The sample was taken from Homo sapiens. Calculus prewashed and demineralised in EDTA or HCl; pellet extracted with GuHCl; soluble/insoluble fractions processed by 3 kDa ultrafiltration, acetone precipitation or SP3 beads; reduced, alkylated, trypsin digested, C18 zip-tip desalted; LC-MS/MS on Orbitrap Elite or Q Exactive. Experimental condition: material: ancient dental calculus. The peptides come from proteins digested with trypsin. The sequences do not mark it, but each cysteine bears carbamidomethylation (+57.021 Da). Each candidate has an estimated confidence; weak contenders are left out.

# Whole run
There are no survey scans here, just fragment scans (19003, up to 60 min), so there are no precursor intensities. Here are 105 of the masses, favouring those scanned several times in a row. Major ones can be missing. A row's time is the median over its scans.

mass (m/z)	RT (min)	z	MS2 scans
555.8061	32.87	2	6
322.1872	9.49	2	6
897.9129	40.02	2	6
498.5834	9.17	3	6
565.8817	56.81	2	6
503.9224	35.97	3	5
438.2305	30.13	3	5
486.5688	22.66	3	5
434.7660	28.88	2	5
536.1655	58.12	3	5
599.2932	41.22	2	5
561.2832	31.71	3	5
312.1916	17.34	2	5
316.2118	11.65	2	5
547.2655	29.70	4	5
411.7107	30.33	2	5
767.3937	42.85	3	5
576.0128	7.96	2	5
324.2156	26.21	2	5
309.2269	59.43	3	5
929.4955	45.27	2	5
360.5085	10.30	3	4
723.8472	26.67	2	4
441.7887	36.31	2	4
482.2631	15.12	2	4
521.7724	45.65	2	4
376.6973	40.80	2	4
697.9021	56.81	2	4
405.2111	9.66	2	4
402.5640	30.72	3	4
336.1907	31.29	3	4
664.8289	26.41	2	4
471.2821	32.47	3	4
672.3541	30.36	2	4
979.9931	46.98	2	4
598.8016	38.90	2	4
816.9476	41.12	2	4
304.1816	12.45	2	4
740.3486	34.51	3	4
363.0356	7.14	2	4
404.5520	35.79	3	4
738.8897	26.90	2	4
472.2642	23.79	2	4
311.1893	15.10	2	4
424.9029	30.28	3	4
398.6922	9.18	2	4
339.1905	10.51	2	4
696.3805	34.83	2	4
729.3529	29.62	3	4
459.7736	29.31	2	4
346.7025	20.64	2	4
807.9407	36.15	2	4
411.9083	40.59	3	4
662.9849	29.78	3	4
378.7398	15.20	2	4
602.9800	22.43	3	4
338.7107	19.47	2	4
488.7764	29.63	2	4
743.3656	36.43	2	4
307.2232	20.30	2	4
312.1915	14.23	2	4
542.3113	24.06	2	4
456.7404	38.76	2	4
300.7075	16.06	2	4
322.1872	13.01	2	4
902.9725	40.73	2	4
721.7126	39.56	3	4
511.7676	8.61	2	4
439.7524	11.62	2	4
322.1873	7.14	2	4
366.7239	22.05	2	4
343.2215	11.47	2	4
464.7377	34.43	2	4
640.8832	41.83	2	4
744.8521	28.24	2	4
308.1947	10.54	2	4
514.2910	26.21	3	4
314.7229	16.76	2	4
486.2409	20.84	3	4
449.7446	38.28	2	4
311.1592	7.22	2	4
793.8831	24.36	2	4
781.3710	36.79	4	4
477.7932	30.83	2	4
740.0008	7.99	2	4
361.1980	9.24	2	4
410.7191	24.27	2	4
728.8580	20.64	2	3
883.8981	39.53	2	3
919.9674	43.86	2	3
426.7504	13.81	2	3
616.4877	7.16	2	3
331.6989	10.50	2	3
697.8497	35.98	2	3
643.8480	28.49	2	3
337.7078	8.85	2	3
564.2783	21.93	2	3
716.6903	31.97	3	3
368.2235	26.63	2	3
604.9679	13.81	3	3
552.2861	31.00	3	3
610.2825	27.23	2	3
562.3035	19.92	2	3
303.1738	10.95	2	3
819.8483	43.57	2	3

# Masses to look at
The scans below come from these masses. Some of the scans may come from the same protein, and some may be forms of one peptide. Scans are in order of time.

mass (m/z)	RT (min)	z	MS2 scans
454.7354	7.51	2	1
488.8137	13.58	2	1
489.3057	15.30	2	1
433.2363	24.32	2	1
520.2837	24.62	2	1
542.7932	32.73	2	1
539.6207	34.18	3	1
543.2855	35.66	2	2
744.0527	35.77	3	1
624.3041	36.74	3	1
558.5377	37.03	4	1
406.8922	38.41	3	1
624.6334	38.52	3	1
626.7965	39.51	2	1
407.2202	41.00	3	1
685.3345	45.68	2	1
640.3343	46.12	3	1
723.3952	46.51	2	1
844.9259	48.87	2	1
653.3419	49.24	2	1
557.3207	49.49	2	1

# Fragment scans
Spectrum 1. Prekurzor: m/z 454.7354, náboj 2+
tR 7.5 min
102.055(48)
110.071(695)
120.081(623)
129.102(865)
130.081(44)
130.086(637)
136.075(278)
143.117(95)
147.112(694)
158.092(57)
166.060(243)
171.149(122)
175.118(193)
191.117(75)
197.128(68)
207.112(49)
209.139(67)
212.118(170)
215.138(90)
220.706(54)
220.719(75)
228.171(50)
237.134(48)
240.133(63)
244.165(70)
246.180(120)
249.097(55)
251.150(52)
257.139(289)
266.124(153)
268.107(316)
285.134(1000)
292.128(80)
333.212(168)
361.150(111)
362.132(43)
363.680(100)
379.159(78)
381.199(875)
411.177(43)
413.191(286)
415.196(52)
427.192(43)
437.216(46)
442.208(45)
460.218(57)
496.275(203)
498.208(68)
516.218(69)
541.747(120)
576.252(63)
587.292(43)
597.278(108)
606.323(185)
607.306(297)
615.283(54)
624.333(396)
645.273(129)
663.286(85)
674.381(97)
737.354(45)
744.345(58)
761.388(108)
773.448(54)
Identified fragments:
* 285.13 = b2
* 381.20 = y6++
* 129.10 = y1-H2O
* 110.07 = immonium H
* 147.11 = y1
* 130.09 = y1-NH3
* 120.08 = immonium F
* 624.33 = y5
* 607.31 = y5-NH3
* 257.14 = a2
* 413.19 = b3
* 136.08 = immonium Y
* 496.28 = y4
* 606.32 = y5-H2O
* 333.21 = y3
* 266.12 = internal HQ
* 645.27 = b5-H2O
* 246.18 = y2
* 361.15 = internal QYS-H2O
* 761.39 = y6
* 663.29 = b5
* 292.13 = internal QY
* 379.16 = internal QYS
* 516.22 = internal HQYS
* 576.25 = b4
* 744.35 = b6-H2O
* 228.17 = y2-H2O
Best candidate: FHQYSVK
How sure: high

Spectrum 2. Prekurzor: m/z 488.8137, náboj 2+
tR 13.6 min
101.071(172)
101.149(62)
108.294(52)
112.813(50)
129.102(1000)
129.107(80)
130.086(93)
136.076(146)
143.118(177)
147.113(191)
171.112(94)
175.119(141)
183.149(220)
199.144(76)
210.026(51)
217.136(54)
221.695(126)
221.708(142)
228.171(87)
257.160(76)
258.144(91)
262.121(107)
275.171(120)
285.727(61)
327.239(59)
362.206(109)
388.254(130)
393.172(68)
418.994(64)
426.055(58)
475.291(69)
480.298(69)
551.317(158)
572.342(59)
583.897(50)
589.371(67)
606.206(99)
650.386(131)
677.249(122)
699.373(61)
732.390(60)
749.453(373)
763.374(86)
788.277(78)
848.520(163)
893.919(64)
Identified fragments:
* 129.10 = y1-H2O
* 749.45 = y6
* 147.11 = y1
* 101.07 = immonium Q
* 848.52 = y7
* 551.32 = y4
* 136.08 = immonium Y
* 650.39 = y5
* 388.25 = y3
* 275.17 = y2
* 362.21 = internal VVY
* 130.09 = y1-NH3
* 258.14 = y2-NH3
* 228.17 = b2
* 257.16 = y2-H2O
* 480.30 = prec-NH3++
* 475.29 = internal VVYL
* 589.37 = b5
* 327.24 = b3
* 572.34 = b5-NH3
Best candidate: KVVVYLQK
How sure: high

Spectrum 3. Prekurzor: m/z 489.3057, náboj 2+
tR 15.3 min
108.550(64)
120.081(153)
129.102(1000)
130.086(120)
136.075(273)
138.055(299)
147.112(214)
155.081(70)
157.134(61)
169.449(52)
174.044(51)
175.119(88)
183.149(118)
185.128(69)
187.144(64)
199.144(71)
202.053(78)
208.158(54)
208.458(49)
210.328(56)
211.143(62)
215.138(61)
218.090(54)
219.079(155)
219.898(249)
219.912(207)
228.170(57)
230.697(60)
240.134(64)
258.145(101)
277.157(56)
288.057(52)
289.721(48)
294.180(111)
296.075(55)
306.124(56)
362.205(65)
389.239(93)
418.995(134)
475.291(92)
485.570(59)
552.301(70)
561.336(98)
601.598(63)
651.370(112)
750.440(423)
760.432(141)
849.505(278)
Compared with scan 2, this peptide measures about 0.98 Da heavier. Recurring here: scan 2's b2 and y1. Shifted by that mass: that scan's y3 to 389.24, y4 to 552.30, y5 to 651.37, y6 to 750.44, y7 to 849.51.
Identified fragments:
* 129.10 = y1-H2O
* 750.44 = y6
* 849.51 = y7
* 136.08 = immonium Y
* 147.11 = y1
* 130.09 = y1-NH3
* 651.37 = y5
* 258.15 = y2-H2O
* 389.24 = y3
* 475.29 = internal VVYL
* 552.30 = y4
* 362.21 = internal VVY
* 211.14 = b2-NH3
* 228.17 = b2
Best candidate: KVVVYLQ[+0.9840]K
How sure: high

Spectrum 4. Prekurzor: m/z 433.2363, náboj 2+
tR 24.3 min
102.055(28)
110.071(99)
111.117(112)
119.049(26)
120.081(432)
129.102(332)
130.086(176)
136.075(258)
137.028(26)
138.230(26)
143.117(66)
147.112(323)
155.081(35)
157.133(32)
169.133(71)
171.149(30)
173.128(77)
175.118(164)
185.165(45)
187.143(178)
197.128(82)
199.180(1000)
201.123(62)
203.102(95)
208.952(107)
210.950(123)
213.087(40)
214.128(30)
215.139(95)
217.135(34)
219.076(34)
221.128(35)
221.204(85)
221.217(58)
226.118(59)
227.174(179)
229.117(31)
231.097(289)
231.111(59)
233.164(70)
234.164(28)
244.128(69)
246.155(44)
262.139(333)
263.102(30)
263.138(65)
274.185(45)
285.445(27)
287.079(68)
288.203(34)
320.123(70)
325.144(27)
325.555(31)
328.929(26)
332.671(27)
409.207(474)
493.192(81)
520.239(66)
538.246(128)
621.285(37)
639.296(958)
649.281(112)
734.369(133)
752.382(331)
Identified fragments:
* 199.18 = a2
* 639.30 = y5
* 409.21 = y3
* 120.08 = immonium F
* 262.14 = y2
* 129.10 = y1-H2O
* 752.38 = y6
* 147.11 = y1
* 231.10 = internal TE
* 227.17 = b2
* 187.14 = internal LT-CO
* 130.09 = y1-NH3
* 734.37 = y6-H2O
* 538.25 = y4
* 203.10 = internal TE-CO
* 215.14 = internal LT
* 197.13 = internal LT-H2O
* 493.19 = internal TEFN[+0.9840]
* 244.13 = y2-H2O
* 520.24 = y4-H2O
* 213.09 = internal TE-H2O
* 621.29 = y5-H2O
* 263.10 = internal FN[+0.9840]
* 102.06 = immonium E
Best candidate: LLTEFN[+0.9840]K
How sure: high

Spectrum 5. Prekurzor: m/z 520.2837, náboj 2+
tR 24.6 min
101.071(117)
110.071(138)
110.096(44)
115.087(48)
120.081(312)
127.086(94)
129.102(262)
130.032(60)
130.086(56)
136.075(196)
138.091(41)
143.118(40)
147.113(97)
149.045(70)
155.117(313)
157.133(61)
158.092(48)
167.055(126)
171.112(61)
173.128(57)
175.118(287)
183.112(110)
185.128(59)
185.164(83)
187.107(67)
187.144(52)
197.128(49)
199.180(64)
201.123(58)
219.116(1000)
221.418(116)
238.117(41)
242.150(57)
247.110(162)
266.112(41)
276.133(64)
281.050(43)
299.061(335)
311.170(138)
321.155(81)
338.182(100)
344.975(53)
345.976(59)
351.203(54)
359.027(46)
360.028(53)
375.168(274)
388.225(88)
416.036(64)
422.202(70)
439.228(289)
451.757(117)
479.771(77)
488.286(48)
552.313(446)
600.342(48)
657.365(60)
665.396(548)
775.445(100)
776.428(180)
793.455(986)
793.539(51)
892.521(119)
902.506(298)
Identified fragments:
* 219.12 = a2
* 793.46 = y6
* 665.40 = y5
* 552.31 = y4
* 439.23 = y3
* 175.12 = y1
* 375.17 = b3
* 136.08 = immonium Y
* 776.43 = y6-NH3
* 247.11 = b2
* 311.17 = b3-CH4SO
* 892.52 = y7
* 101.07 = immonium Q
* 183.11 = b2-CH4SO
* 775.45 = y6-H2O
* 338.18 = y2
* 388.23 = y6-H2O++
* 321.16 = y2-NH3
* 422.20 = y3-NH3
* 242.15 = internal QI
* 158.09 = y1-NH3
* 488.29 = prec-CH4SO++
Best candidate: M[+15.9949]VQIITYR
How sure: high

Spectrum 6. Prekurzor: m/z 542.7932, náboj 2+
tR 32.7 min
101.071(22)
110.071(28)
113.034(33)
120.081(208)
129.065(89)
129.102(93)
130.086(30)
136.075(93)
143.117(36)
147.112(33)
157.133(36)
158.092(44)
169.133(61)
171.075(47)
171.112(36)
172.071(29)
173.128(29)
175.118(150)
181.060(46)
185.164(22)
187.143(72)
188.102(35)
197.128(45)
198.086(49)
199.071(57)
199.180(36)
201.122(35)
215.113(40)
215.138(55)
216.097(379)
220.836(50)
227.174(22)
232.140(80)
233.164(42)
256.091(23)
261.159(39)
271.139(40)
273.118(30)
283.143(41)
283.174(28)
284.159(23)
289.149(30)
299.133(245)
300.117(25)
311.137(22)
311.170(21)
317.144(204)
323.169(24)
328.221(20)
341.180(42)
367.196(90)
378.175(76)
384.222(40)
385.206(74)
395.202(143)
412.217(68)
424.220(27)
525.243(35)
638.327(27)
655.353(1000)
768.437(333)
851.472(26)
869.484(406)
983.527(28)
Identified fragments:
* 655.35 = y5
* 869.48 = y7
* 216.10 = b2
* 768.44 = y6
* 299.13 = b3-H2O
* 120.08 = immonium F
* 317.14 = b3
* 175.12 = y1
* 395.20 = y3
* 136.08 = immonium Y
* 232.14 = y2
* 378.18 = y3-NH3
* 187.14 = internal TI-CO
* 412.22 = b4-H2O
* 199.07 = b2-NH3
* 215.14 = internal TI
* 198.09 = b2-H2O
* 197.13 = internal TI-H2O
* 158.09 = y1-NH3
* 233.16 = internal LF-CO
* 283.14 = internal FY-CO
* 215.11 = y2-NH3
* 261.16 = internal LF
* 199.18 = internal IL-CO
* 188.10 = a2
* 525.24 = y4-NH3
* 289.15 = a3
* 983.53 = y8
* 638.33 = y5-NH3
* 424.22 = internal LFY
* 851.47 = y7-H2O
* 300.12 = b3-NH3
* 227.17 = internal IL
* 311.14 = internal FY
* 328.22 = internal TIL
Best candidate: TNTILFYGR
How sure: high

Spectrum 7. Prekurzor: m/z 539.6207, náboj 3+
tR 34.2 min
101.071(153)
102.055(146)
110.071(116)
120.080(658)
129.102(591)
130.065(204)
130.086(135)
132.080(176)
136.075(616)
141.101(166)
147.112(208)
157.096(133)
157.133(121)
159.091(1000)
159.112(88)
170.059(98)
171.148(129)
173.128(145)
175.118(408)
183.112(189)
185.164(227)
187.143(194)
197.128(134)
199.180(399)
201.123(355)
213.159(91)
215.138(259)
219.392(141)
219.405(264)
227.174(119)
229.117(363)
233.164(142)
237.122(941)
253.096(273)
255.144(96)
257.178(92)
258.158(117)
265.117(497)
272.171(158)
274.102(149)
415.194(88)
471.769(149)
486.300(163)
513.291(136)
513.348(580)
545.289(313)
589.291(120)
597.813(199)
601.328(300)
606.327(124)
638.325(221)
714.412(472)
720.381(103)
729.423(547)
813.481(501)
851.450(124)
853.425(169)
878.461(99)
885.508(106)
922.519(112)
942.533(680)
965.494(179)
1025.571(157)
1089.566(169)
Identified fragments:
* 159.09 = immonium W
* 942.53 = y9
* 513.35 = y4
* 729.42 = y6
* 175.12 = y1
* 229.12 = b2
* 201.12 = a2
* 545.29 = y10++
* 638.33 = y11++
* 1089.57 = y10
* 1025.57 = y10-CH4SO
* 471.77 = y9++
* 102.06 = immonium E
* 513.29 = y10-CH4SO++
* 606.33 = y11-CH4SO++
* 885.51 = y8
* 257.18 = y4++
* 415.19 = internal DIW
Best candidate: IDIWM[+15.9949]GGVSEPLKR
How sure: high

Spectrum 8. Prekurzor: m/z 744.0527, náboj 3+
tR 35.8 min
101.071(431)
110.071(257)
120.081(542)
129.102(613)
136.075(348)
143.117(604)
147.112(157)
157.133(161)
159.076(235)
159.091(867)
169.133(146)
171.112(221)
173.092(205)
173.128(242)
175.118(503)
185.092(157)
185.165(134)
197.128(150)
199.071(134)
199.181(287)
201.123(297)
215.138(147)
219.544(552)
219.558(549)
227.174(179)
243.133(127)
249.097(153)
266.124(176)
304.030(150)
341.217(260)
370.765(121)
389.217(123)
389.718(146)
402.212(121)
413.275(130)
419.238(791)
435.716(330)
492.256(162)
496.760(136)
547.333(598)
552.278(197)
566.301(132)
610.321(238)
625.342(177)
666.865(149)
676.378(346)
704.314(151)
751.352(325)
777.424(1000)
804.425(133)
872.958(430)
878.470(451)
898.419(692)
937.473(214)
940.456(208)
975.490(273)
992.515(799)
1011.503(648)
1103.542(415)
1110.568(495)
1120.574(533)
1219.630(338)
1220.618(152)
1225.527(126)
Identified fragments:
* 777.42 = y6
* 159.09 = immonium W
* 992.52 = y8
* 419.24 = y3
* 898.42 = b7
* 1011.50 = b8
* 143.12 = a2
* 547.33 = y4
* 120.08 = immonium F
* 1120.57 = y9
* 175.12 = y1
* 1110.57 = b9
* 878.47 = y7
* 101.07 = immonium Q
* 872.96 = y14++
* 1103.54 = y9-NH3
* 676.38 = y5
* 1219.63 = y10
* 751.35 = b6
* 975.49 = y8-NH3
* 341.22 = internal LVQ
* 110.07 = immonium H
* 610.32 = y10++
* 171.11 = b2
* 937.47 = y15++
* 552.28 = y9-NH3++
* 266.12 = internal HQ
* 1220.62 = b10-H2O
* 666.87 = y11++
* 496.76 = y8++
* 804.43 = y13++
* 389.22 = y6++
* 402.21 = y3-NH3
Best candidate: GIWEHQFLVQNTTEKPFR
How sure: high

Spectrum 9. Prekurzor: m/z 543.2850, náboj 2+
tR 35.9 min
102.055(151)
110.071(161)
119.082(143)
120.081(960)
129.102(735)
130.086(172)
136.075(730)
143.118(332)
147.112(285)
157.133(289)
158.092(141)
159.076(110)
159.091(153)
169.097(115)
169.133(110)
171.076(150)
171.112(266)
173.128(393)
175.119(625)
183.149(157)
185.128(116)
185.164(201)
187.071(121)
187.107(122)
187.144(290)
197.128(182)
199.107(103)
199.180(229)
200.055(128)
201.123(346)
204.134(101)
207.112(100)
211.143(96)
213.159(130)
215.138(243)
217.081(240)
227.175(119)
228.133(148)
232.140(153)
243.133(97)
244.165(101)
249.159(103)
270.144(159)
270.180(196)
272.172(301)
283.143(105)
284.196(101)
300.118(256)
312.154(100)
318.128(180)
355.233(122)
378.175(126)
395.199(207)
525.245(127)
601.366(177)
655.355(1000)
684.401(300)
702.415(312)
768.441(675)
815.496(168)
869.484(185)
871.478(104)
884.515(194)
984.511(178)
Relative to scan 6, this peptide measures about 0.98 Da heavier. Shared peaks include that scan's y1, y2, y3, y5, y6 and y7. Moved by the same mass: that scan's b2 to 217.08, b3 to 318.13, y8 to 984.51.
Identified fragments:
* 655.36 = y5
* 120.08 = immonium F
* 136.08 = immonium Y
* 768.44 = y6
* 175.12 = y1
* 300.12 = b3-H2O
* 217.08 = b2
* 395.20 = y3
* 869.48 = y7
* 318.13 = b3
* 984.51 = y8
* 232.14 = y2
* 158.09 = y1-NH3
* 200.06 = b2-NH3
* 525.25 = y4-NH3
* 378.18 = y3-NH3
Best candidate: TN[+0.9840]TILFYGR
How sure: high

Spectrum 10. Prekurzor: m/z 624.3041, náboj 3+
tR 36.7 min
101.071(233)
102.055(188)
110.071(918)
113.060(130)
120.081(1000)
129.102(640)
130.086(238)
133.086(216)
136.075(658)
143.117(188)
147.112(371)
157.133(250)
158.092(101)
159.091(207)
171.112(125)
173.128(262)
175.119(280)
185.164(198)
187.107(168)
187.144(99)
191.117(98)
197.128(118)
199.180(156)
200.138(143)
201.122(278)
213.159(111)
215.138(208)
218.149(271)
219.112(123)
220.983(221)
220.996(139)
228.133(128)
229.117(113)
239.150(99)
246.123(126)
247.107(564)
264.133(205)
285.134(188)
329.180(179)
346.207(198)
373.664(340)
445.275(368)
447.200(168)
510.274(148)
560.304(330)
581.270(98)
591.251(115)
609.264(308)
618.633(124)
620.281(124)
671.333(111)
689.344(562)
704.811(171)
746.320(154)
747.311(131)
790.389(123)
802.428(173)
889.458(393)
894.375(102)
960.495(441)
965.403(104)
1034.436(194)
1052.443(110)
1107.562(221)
Identified fragments:
* 120.08 = immonium F
* 110.07 = immonium H
* 136.08 = immonium Y
* 129.10 = y1-H2O
* 689.34 = y6
* 960.50 = y9
* 889.46 = y8
* 147.11 = y1
* 445.28 = y4
* 373.66 = b6-H2O++
* 560.30 = y5
* 609.26 = b5-H2O
* 201.12 = y2-NH3
* 218.15 = y2
* 130.09 = y1-NH3
* 101.07 = a1
* 1107.56 = y10
* 264.13 = a2
* 346.21 = y3
* 102.06 = immonium E
* 285.13 = internal FH
* 329.18 = y3-NH3
* 802.43 = y7
* 704.81 = b12-H2O++
* 447.20 = b7-H2O++
* 746.32 = b6-H2O
* 200.14 = y2-H2O
* 747.31 = b6-NH3
* 228.13 = internal VQ
* 219.11 = internal FA
* 790.39 = y14++
* 671.33 = y6-H2O
* 1052.44 = b9-NH3
* 965.40 = b8-NH3
* 894.38 = b7-NH3
* 191.12 = internal FA-CO
Best candidate: QYTSFHFASLEDVQAK
How sure: high

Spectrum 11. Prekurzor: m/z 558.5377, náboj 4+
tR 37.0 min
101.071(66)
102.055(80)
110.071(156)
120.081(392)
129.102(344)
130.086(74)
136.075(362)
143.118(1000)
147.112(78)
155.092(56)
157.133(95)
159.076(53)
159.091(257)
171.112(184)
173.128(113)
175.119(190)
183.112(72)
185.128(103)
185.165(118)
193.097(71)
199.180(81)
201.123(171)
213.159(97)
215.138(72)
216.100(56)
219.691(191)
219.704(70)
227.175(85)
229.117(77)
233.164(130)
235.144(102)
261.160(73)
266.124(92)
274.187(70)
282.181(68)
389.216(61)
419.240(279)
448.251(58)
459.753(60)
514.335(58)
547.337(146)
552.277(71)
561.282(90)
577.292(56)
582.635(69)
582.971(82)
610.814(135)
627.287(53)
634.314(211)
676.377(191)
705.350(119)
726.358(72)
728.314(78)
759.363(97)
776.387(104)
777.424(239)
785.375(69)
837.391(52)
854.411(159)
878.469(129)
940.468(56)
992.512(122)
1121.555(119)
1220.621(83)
Against scan 8, this peptide measures about 0.99 Da heavier. Shared peaks include that scan's y1, y3, y4, y5, y6, y6++, y7 and y8. Moved by the same mass, divided by the ion's charge: that scan's y9 to 1121.56, y10 to 1220.62, y10++ to 610.81.
Identified fragments:
* 143.12 = a2
* 120.08 = immonium F
* 419.24 = y3
* 159.09 = immonium W
* 777.42 = y6
* 676.38 = y5
* 175.12 = y1
* 171.11 = b2
* 201.12 = internal VQ[+0.9840]-CO
* 110.07 = immonium H
* 547.34 = y4
* 610.81 = y10++
* 233.16 = internal FL-CO
* 878.47 = y7
* 992.51 = y8
* 1121.56 = y9
* 185.17 = internal LV-CO
* 213.16 = internal LV
* 266.12 = internal HQ
* 561.28 = y9++
* 1220.62 = y10
* 582.97 = y14+++ 13C
* 102.06 = immonium E
* 229.12 = internal VQ[+0.9840]
* 261.16 = internal FL
* 552.28 = y9-H2O++
* 582.64 = y14+++
* 101.07 = immonium Q
* 389.22 = y6++
* 216.10 = internal NT
Best candidate: GIWEHQFLVQ[+0.9840]NTTEKPFR
How sure: fairly high

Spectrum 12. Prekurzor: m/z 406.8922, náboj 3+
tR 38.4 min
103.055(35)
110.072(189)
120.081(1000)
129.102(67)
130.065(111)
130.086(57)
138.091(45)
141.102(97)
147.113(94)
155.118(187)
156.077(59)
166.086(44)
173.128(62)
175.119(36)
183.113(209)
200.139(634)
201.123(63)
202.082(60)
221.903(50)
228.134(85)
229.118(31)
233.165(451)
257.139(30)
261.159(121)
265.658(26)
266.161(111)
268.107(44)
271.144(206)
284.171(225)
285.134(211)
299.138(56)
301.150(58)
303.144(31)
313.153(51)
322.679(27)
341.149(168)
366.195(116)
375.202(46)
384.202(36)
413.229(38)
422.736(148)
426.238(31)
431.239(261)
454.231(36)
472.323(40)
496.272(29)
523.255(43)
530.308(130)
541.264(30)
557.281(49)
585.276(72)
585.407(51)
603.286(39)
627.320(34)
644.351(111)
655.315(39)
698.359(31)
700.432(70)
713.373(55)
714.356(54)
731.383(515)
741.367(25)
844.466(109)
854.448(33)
Identified fragments:
* 120.08 = immonium F
* 200.14 = a2
* 731.38 = y6
* 233.17 = internal LF-CO
* 431.24 = y3
* 284.17 = y2
* 285.13 = internal FH
* 183.11 = internal LS-H2O
* 110.07 = immonium H
* 422.74 = y7++
* 530.31 = y4
* 261.16 = internal LF
* 366.20 = y6++
* 266.16 = y2-H2O
* 644.35 = y5
* 844.47 = y7
* 147.11 = y1
* 228.13 = b2
* 129.10 = y1-H2O
* 201.12 = internal LS
* 173.13 = internal LS-CO
* 202.08 = internal SN
* 301.15 = internal SNV
* 130.09 = y1-NH3
* 713.37 = y6-H2O
* 714.36 = y6-NH3
* 375.20 = b3
* 413.23 = y3-H2O
* 384.20 = internal VFH
* 627.32 = y5-NH3
* 257.14 = internal FH-CO
* 496.27 = y8++
* 322.68 = y5++
* 265.66 = y4++
Best candidate: NLFLSNVFHK
How sure: high

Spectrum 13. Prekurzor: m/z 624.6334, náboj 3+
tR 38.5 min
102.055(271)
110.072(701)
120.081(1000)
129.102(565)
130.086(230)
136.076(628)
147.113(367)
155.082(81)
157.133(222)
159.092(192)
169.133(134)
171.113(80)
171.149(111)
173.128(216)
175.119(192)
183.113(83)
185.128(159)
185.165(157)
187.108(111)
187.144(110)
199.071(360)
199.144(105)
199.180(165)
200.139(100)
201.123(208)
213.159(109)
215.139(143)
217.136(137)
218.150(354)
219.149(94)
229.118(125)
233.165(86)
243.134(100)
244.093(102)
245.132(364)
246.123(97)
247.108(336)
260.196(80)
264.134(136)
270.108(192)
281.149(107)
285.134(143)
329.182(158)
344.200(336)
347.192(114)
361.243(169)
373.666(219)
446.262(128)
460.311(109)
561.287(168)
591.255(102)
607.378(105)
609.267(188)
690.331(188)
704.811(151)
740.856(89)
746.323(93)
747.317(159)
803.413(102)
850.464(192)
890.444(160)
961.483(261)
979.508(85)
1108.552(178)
Against scan 10, this peptide measures about 0.99 Da heavier. The peaks in common include that scan's y1 and y2. Shifted by that mass: scan 10's y3 to 347.19, y4 to 446.26, y5 to 561.29, y6 to 690.33, y7 to 803.41.
Identified fragments:
* 120.08 = immonium F
* 110.07 = immonium H
* 136.08 = immonium Y
* 129.10 = y1-H2O
* 147.11 = y1
* 218.15 = y2
* 102.06 = immonium E
* 961.48 = y9
* 130.09 = y1-NH3
* 373.67 = b6-H2O++
* 201.12 = y2-NH3
* 690.33 = y6
* 609.27 = b5-H2O
* 1108.55 = y10
* 561.29 = y5
* 890.44 = y8
* 329.18 = y3-H2O
* 704.81 = b12-H2O++
* 285.13 = internal FH
* 215.14 = internal LE-CO
* 264.13 = a2
* 446.26 = y4
* 229.12 = internal VQ[+0.9840]
* 347.19 = y3
* 281.15 = y5++
* 803.41 = y7
* 200.14 = y2-H2O
* 243.13 = internal LE
* 746.32 = b6-H2O
Best candidate: QYTSFHFASLEDVQ[+0.9840]AK
How sure: high

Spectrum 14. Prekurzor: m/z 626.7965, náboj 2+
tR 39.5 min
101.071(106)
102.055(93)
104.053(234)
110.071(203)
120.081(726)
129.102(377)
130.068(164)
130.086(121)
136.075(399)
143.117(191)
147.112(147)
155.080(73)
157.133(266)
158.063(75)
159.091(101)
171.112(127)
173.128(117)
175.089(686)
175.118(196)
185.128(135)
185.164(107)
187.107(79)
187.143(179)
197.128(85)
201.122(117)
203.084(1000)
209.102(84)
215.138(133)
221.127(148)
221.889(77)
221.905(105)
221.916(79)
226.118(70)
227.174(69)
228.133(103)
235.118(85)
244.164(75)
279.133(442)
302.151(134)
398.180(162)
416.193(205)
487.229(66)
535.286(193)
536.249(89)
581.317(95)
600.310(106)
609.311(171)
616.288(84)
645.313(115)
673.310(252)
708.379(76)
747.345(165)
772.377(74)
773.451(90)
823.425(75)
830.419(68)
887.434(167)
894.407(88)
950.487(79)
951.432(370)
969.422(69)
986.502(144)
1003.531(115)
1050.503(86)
Identified fragments:
* 203.08 = b2
* 120.08 = immonium F
* 175.09 = a2
* 279.13 = y2
* 136.08 = immonium Y
* 951.43 = y8
* 157.13 = internal LA-CO
* 104.05 = immonium M
* 416.19 = y3
* 110.07 = immonium H
* 143.12 = internal AV-CO
* 887.43 = y8-CH4SO
* 747.35 = y6
* 398.18 = y3-H2O
* 986.50 = y9-CH4SO
* 185.13 = internal LA
* 302.15 = b3
* 171.11 = internal AV
* 600.31 = y5
* 228.13 = internal AVG
* 894.41 = y7
* 1050.50 = y9
* 235.12 = internal HP
* 209.10 = internal AH
* 830.42 = y7-CH4SO
* 487.23 = y4
Best candidate: MAVGFM[+15.9949]LAHPY
How sure: high

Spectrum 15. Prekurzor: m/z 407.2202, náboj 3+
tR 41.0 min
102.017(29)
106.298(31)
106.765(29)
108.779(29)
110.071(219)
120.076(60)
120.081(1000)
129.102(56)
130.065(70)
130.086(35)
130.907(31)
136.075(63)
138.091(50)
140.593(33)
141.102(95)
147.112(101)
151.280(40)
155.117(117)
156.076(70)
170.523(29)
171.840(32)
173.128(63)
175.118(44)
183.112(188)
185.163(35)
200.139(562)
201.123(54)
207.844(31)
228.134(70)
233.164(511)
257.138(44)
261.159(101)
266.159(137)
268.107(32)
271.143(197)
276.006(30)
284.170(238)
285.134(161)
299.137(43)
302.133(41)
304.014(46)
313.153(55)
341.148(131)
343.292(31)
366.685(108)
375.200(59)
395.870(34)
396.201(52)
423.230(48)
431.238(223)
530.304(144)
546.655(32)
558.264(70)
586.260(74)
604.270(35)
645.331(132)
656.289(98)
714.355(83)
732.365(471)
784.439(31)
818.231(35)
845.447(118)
Relative to scan 12, this peptide measures about 0.98 Da heavier. Recurring here: scan 12's b2, b3, y1, y2, y3 and y4. Moved by the same mass, divided by the ion's charge: scan 12's y5 to 645.33, y6 to 732.37, y6++ to 366.69, y7 to 845.45, y7++ to 423.23.
Identified fragments:
* 120.08 = immonium F
* 200.14 = a2
* 233.16 = internal LF-CO
* 732.37 = y6
* 284.17 = y2
* 431.24 = y3
* 110.07 = immonium H
* 183.11 = internal LS-H2O
* 285.13 = internal FH
* 530.30 = y4
* 266.16 = y2-H2O
* 645.33 = y5
* 845.45 = y7
* 366.69 = y6++
* 261.16 = internal LF
* 147.11 = y1
* 714.36 = y6-H2O
* 228.13 = b2
* 173.13 = internal LS-CO
* 375.20 = b3
* 129.10 = y1-H2O
* 201.12 = internal LS
* 423.23 = y7++
* 257.14 = internal FH-CO
* 302.13 = internal SN[+0.9840]V
* 130.09 = y1-NH3
Best candidate: NLFLSN[+0.9840]VFHK
How sure: high

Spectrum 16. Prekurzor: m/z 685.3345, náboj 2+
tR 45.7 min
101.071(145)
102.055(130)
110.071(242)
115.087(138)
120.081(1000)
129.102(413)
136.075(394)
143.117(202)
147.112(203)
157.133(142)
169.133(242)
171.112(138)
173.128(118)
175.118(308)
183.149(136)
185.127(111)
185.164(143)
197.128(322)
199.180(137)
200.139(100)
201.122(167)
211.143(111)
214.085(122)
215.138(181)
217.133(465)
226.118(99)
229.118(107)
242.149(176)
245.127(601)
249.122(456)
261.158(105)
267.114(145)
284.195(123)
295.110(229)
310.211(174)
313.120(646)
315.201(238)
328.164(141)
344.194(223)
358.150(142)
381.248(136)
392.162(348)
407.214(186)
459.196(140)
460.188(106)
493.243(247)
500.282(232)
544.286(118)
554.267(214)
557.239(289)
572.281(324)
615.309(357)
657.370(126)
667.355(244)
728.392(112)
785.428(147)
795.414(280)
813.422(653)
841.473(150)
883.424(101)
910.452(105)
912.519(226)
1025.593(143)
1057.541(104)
Identified fragments:
* 120.08 = immonium F
* 813.42 = b7
* 313.12 = y2
* 249.12 = y2-CH4SO
* 136.08 = immonium Y
* 392.16 = internal PFM[+15.9949]
* 572.28 = b5
* 557.24 = y4
* 795.41 = b7-H2O
* 493.24 = y4-CH4SO
* 667.36 = b6-H2O
* 110.07 = immonium H
* 295.11 = y2-H2O
* 554.27 = b5-H2O
* 407.21 = b7++
* 785.43 = a7
* 101.07 = immonium Q
* 358.15 = b3
* 459.20 = b4
* 544.29 = a5
* 460.19 = y3
* 1057.54 = b9
Best candidate: YGHTLIQPFM[+15.9949]F
How sure: high

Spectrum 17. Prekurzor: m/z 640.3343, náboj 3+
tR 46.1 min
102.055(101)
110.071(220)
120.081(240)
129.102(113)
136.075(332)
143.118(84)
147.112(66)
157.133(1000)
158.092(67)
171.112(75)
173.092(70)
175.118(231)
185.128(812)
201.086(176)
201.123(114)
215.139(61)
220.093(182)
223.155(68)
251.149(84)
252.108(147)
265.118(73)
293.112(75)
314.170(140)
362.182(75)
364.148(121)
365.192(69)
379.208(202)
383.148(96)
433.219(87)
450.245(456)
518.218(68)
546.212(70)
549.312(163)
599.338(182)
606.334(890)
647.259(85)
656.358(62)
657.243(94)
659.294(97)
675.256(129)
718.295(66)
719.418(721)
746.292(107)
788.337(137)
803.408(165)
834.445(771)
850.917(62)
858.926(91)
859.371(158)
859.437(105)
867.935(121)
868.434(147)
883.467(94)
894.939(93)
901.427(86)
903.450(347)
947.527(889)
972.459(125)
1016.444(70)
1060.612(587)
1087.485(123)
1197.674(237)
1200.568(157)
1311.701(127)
Identified fragments:
* 157.13 = a2
* 606.33 = y6
* 947.53 = y9
* 185.13 = b2
* 834.45 = y8
* 719.42 = y7
* 1060.61 = y10
* 450.25 = y4
* 903.45 = y16++
* 136.08 = immonium Y
* 120.08 = immonium F
* 1197.67 = y11
* 175.12 = y1
* 110.07 = immonium H
* 379.21 = y3
* 599.34 = y11++
* 201.09 = internal AE
* 803.41 = y14++
* 549.31 = y5
* 859.37 = b7
* 1200.57 = b10
* 868.43 = y15++ 13C
* 252.11 = internal NH
* 314.17 = b3
* 1311.70 = y12
* 972.46 = b8
* 364.15 = internal AEY
* 867.94 = y15++
* 102.06 = immonium E
* 383.15 = internal MNH
* 894.94 = y16-NH3++
* 858.93 = y15-H2O++
* 433.22 = y4-NH3
* 251.15 = internal HL
* 143.12 = internal IG-CO
* 171.11 = internal IG
* 293.11 = internal EY
* 362.18 = y3-NH3
* 265.12 = internal EY-CO
* 173.09 = internal AE-CO
* 546.21 = internal YMNH
* 365.19 = internal NHL
* 223.16 = internal HL-CO
* 158.09 = y1-NH3
* 656.36 = y12++
Best candidate: IAEYMNHLIDIGVAGFR
How sure: high

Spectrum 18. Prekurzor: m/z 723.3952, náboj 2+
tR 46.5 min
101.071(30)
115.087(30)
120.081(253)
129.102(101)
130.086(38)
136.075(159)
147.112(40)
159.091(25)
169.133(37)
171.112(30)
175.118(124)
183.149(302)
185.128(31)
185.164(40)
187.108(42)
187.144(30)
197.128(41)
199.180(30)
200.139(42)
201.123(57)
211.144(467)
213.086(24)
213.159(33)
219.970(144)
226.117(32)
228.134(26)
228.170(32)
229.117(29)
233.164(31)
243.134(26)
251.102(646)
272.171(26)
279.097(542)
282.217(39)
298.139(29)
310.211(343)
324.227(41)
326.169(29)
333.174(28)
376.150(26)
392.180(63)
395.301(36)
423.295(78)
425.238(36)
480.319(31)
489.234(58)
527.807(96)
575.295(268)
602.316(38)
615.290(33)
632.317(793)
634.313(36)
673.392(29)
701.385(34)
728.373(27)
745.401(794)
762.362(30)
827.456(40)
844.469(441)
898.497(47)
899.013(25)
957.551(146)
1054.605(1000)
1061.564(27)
Identified fragments:
* 1054.61 = y10
* 745.40 = y7
* 632.32 = y6
* 251.10 = a2
* 279.10 = b2
* 211.14 = internal LP
* 844.47 = y8
* 310.21 = internal PLV
* 183.15 = internal LP-CO
* 575.30 = y5
* 136.08 = immonium Y
* 957.55 = y9
* 175.12 = y1
* 527.81 = y10++
* 423.30 = internal LPLV
* 392.18 = b3
* 489.23 = b4
* 324.23 = internal LPL
* 185.16 = internal LV-CO
* 602.32 = b5
* 701.39 = b6
* 615.29 = y6-NH3
* 213.16 = internal LV
* 480.32 = internal PLVLG
* 171.11 = internal LG
* 673.39 = a6
* 728.37 = y7-NH3
Best candidate: DYLPLVLGPTAMR
How sure: high

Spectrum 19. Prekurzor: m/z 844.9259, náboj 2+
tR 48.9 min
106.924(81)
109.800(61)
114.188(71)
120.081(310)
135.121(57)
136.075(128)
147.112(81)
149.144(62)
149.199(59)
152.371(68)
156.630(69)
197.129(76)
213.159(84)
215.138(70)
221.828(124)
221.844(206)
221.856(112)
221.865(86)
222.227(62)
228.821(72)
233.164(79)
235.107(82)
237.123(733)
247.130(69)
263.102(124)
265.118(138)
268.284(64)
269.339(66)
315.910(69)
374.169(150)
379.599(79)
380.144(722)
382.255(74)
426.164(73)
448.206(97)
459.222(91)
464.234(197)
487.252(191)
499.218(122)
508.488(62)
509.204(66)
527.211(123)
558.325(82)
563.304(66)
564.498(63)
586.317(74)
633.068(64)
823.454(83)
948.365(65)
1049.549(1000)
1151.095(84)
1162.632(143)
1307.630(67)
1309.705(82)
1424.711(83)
Identified fragments:
* 1049.55 = y9
* 237.12 = a2
* 380.14 = b3
* 120.08 = immonium F
* 464.23 = y4
* 487.25 = internal FLPE
* 374.17 = internal PEF
* 1162.63 = y10
* 265.12 = b2
* 136.08 = immonium Y
* 263.10 = internal N[+0.9840]F
* 527.21 = b4
* 499.22 = a4
* 213.16 = internal LV
* 823.45 = y7
* 1309.71 = y11
* 235.11 = internal N[+0.9840]F-CO
* 147.11 = y1
* 586.32 = internal PEFLV
* 426.16 = internal YN[+0.9840]F
* 509.20 = b4-H2O
* 563.30 = y5
Best candidate: TYN[+0.9840]FLPEFLVSTQ[+0.9840]K
How sure: high

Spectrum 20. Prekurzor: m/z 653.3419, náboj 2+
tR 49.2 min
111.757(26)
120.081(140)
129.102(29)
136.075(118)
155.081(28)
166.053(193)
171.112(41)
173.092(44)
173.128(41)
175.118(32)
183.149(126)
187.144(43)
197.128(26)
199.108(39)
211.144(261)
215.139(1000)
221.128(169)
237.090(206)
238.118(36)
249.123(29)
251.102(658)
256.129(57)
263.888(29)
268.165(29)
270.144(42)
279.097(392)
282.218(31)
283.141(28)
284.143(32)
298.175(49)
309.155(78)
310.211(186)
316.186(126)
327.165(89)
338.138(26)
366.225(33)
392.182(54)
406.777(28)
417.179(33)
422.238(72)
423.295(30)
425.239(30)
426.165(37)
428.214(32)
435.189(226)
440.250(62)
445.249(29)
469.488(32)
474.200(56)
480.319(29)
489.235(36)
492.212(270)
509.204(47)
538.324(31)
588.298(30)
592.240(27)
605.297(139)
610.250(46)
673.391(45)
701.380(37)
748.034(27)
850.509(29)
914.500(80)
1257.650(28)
Relative to scan 18, this peptide measures about 140.11 Da lighter. Shared peaks include scan 18's b2, b3, b4 and b6. Shifted by that mass: scan 18's y5 to 435.19 (y4 here), y6 to 492.21 (y5 here), y7 to 605.30 (y6 here), y10 to 914.50 (y9 here).
Identified fragments:
* 251.10 = a2
* 279.10 = b2
* 492.21 = y5
* 211.14 = internal LP
* 435.19 = y4
* 237.09 = y2
* 166.05 = y1
* 310.21 = internal PLV
* 605.30 = y6
* 183.15 = internal LP-CO
* 136.08 = immonium Y
* 327.17 = internal GPTA
* 914.50 = y9
* 256.13 = internal GPT
* 474.20 = y5-H2O
* 392.18 = b3
* 673.39 = a6
* 173.09 = y2-CH4SO
* 270.14 = internal PTA
* 171.11 = internal LG
* 199.11 = internal PT
* 701.38 = b6
* 238.12 = internal GPT-H2O
* 489.24 = b4
* 417.18 = y4-H2O
* 428.21 = y5-CH4SO
* 423.30 = internal LPLV
* 268.17 = internal LGP
* 480.32 = internal PLVLG
* 155.08 = internal GP
* 338.14 = y3
Best candidate: DYLPLVLGPTAM[+15.9949]
How sure: high

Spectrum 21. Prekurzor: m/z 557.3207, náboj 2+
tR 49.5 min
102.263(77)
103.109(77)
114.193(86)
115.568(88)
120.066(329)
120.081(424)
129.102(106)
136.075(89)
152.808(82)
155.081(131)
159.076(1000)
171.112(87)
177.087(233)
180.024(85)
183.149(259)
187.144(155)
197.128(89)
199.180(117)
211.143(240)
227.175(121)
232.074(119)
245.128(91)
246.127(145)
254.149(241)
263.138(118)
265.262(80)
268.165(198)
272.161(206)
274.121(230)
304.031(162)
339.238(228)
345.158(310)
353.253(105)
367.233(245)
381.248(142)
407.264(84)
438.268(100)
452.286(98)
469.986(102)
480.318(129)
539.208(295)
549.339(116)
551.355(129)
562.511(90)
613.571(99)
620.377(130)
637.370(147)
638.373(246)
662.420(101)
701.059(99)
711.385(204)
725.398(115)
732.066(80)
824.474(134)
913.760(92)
Identified fragments:
* 159.08 = y2-H2O
* 120.07 = y1
* 345.16 = internal LAC
* 367.23 = b4
* 254.15 = b3
* 177.09 = y2
* 339.24 = a4
* 272.16 = y3-H2O
* 711.39 = b7
* 268.17 = internal GPL
* 381.25 = internal GPLL
* 824.47 = b8
* 480.32 = b5
* 551.36 = b6
* 129.10 = a2
Best candidate: VGPLLACIIGT
How sure: high

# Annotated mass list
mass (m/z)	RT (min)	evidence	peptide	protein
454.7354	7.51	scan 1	FHQYSVK	S100A9
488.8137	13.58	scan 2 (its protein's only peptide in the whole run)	KVVVYLQK	CTSC (rests on one peptide)
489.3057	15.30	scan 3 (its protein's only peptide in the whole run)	KVVVYLQ[+0.9840]K	CTSC (rests on one peptide)
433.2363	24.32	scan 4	LLTEFN[+0.9840]K	SERPINB3 (or a close relative)
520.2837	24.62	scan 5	M[+15.9949]VQIITYR	MPO (or a close relative)
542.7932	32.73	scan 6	TNTILFYGR	SERPINB10
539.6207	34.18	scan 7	IDIWM[+15.9949]GGVSEPLKR	MPO
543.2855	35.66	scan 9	TN[+0.9840]TILFYGR	SERPINB10
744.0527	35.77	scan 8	GIWEHQFLVQNTTEKPFR	SERPINB10
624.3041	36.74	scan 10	QYTSFHFASLEDVQAK	SERPINB3
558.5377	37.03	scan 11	GIWEHQFLVQ[+0.9840]NTTEKPFR	SERPINB10
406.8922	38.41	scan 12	NLFLSNVFHK	SERPINB10
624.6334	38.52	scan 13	QYTSFHFASLEDVQ[+0.9840]AK	SERPINB3
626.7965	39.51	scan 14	MAVGFM[+15.9949]LAHPY	AMY1A (or a close relative)
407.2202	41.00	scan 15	NLFLSN[+0.9840]VFHK	SERPINB10
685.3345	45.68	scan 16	YGHTLIQPFM[+15.9949]F	MPO
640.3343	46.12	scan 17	IAEYMNHLIDIGVAGFR	AMY1A (or a close relative)
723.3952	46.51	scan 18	DYLPLVLGPTAMR	MPO
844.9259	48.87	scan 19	TYN[+0.9840]FLPEFLVSTQ[+0.9840]K	SERPINB1
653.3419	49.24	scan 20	DYLPLVLGPTAM[+15.9949]	MPO
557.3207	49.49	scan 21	VGPLLACIIGT	MPO

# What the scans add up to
- Scans 4, 10 and 13: 2 peptides of Serpin B3 (SERPINB3, P29508). These scans cover residues 88-94 and 215-230 of its 390 residues. 1 of the peptides could also come from a close relative.
- Scans 5, 7, 16, 18, 20 and 21: 6 peptides of Myeloperoxidase (MPO, P05164). These scans cover residues 453-473, 500-510, 640-653 and 657-667 of its 745 residues. 1 of the peptides could also come from a close relative.
- Scans 6, 8, 9, 11, 12 and 15: 3 peptides of Serpin B10 (SERPINB10, P48595). These scans cover residues 191-208, 330-339 and 385-393 of its 397 residues.
- Scans 14 and 17: 2 peptides of Alpha-amylase 1A (AMY1A, P0DUB6). These scans cover residues 194-210 and 338-348 of its 511 residues. Each could also come from a close relative.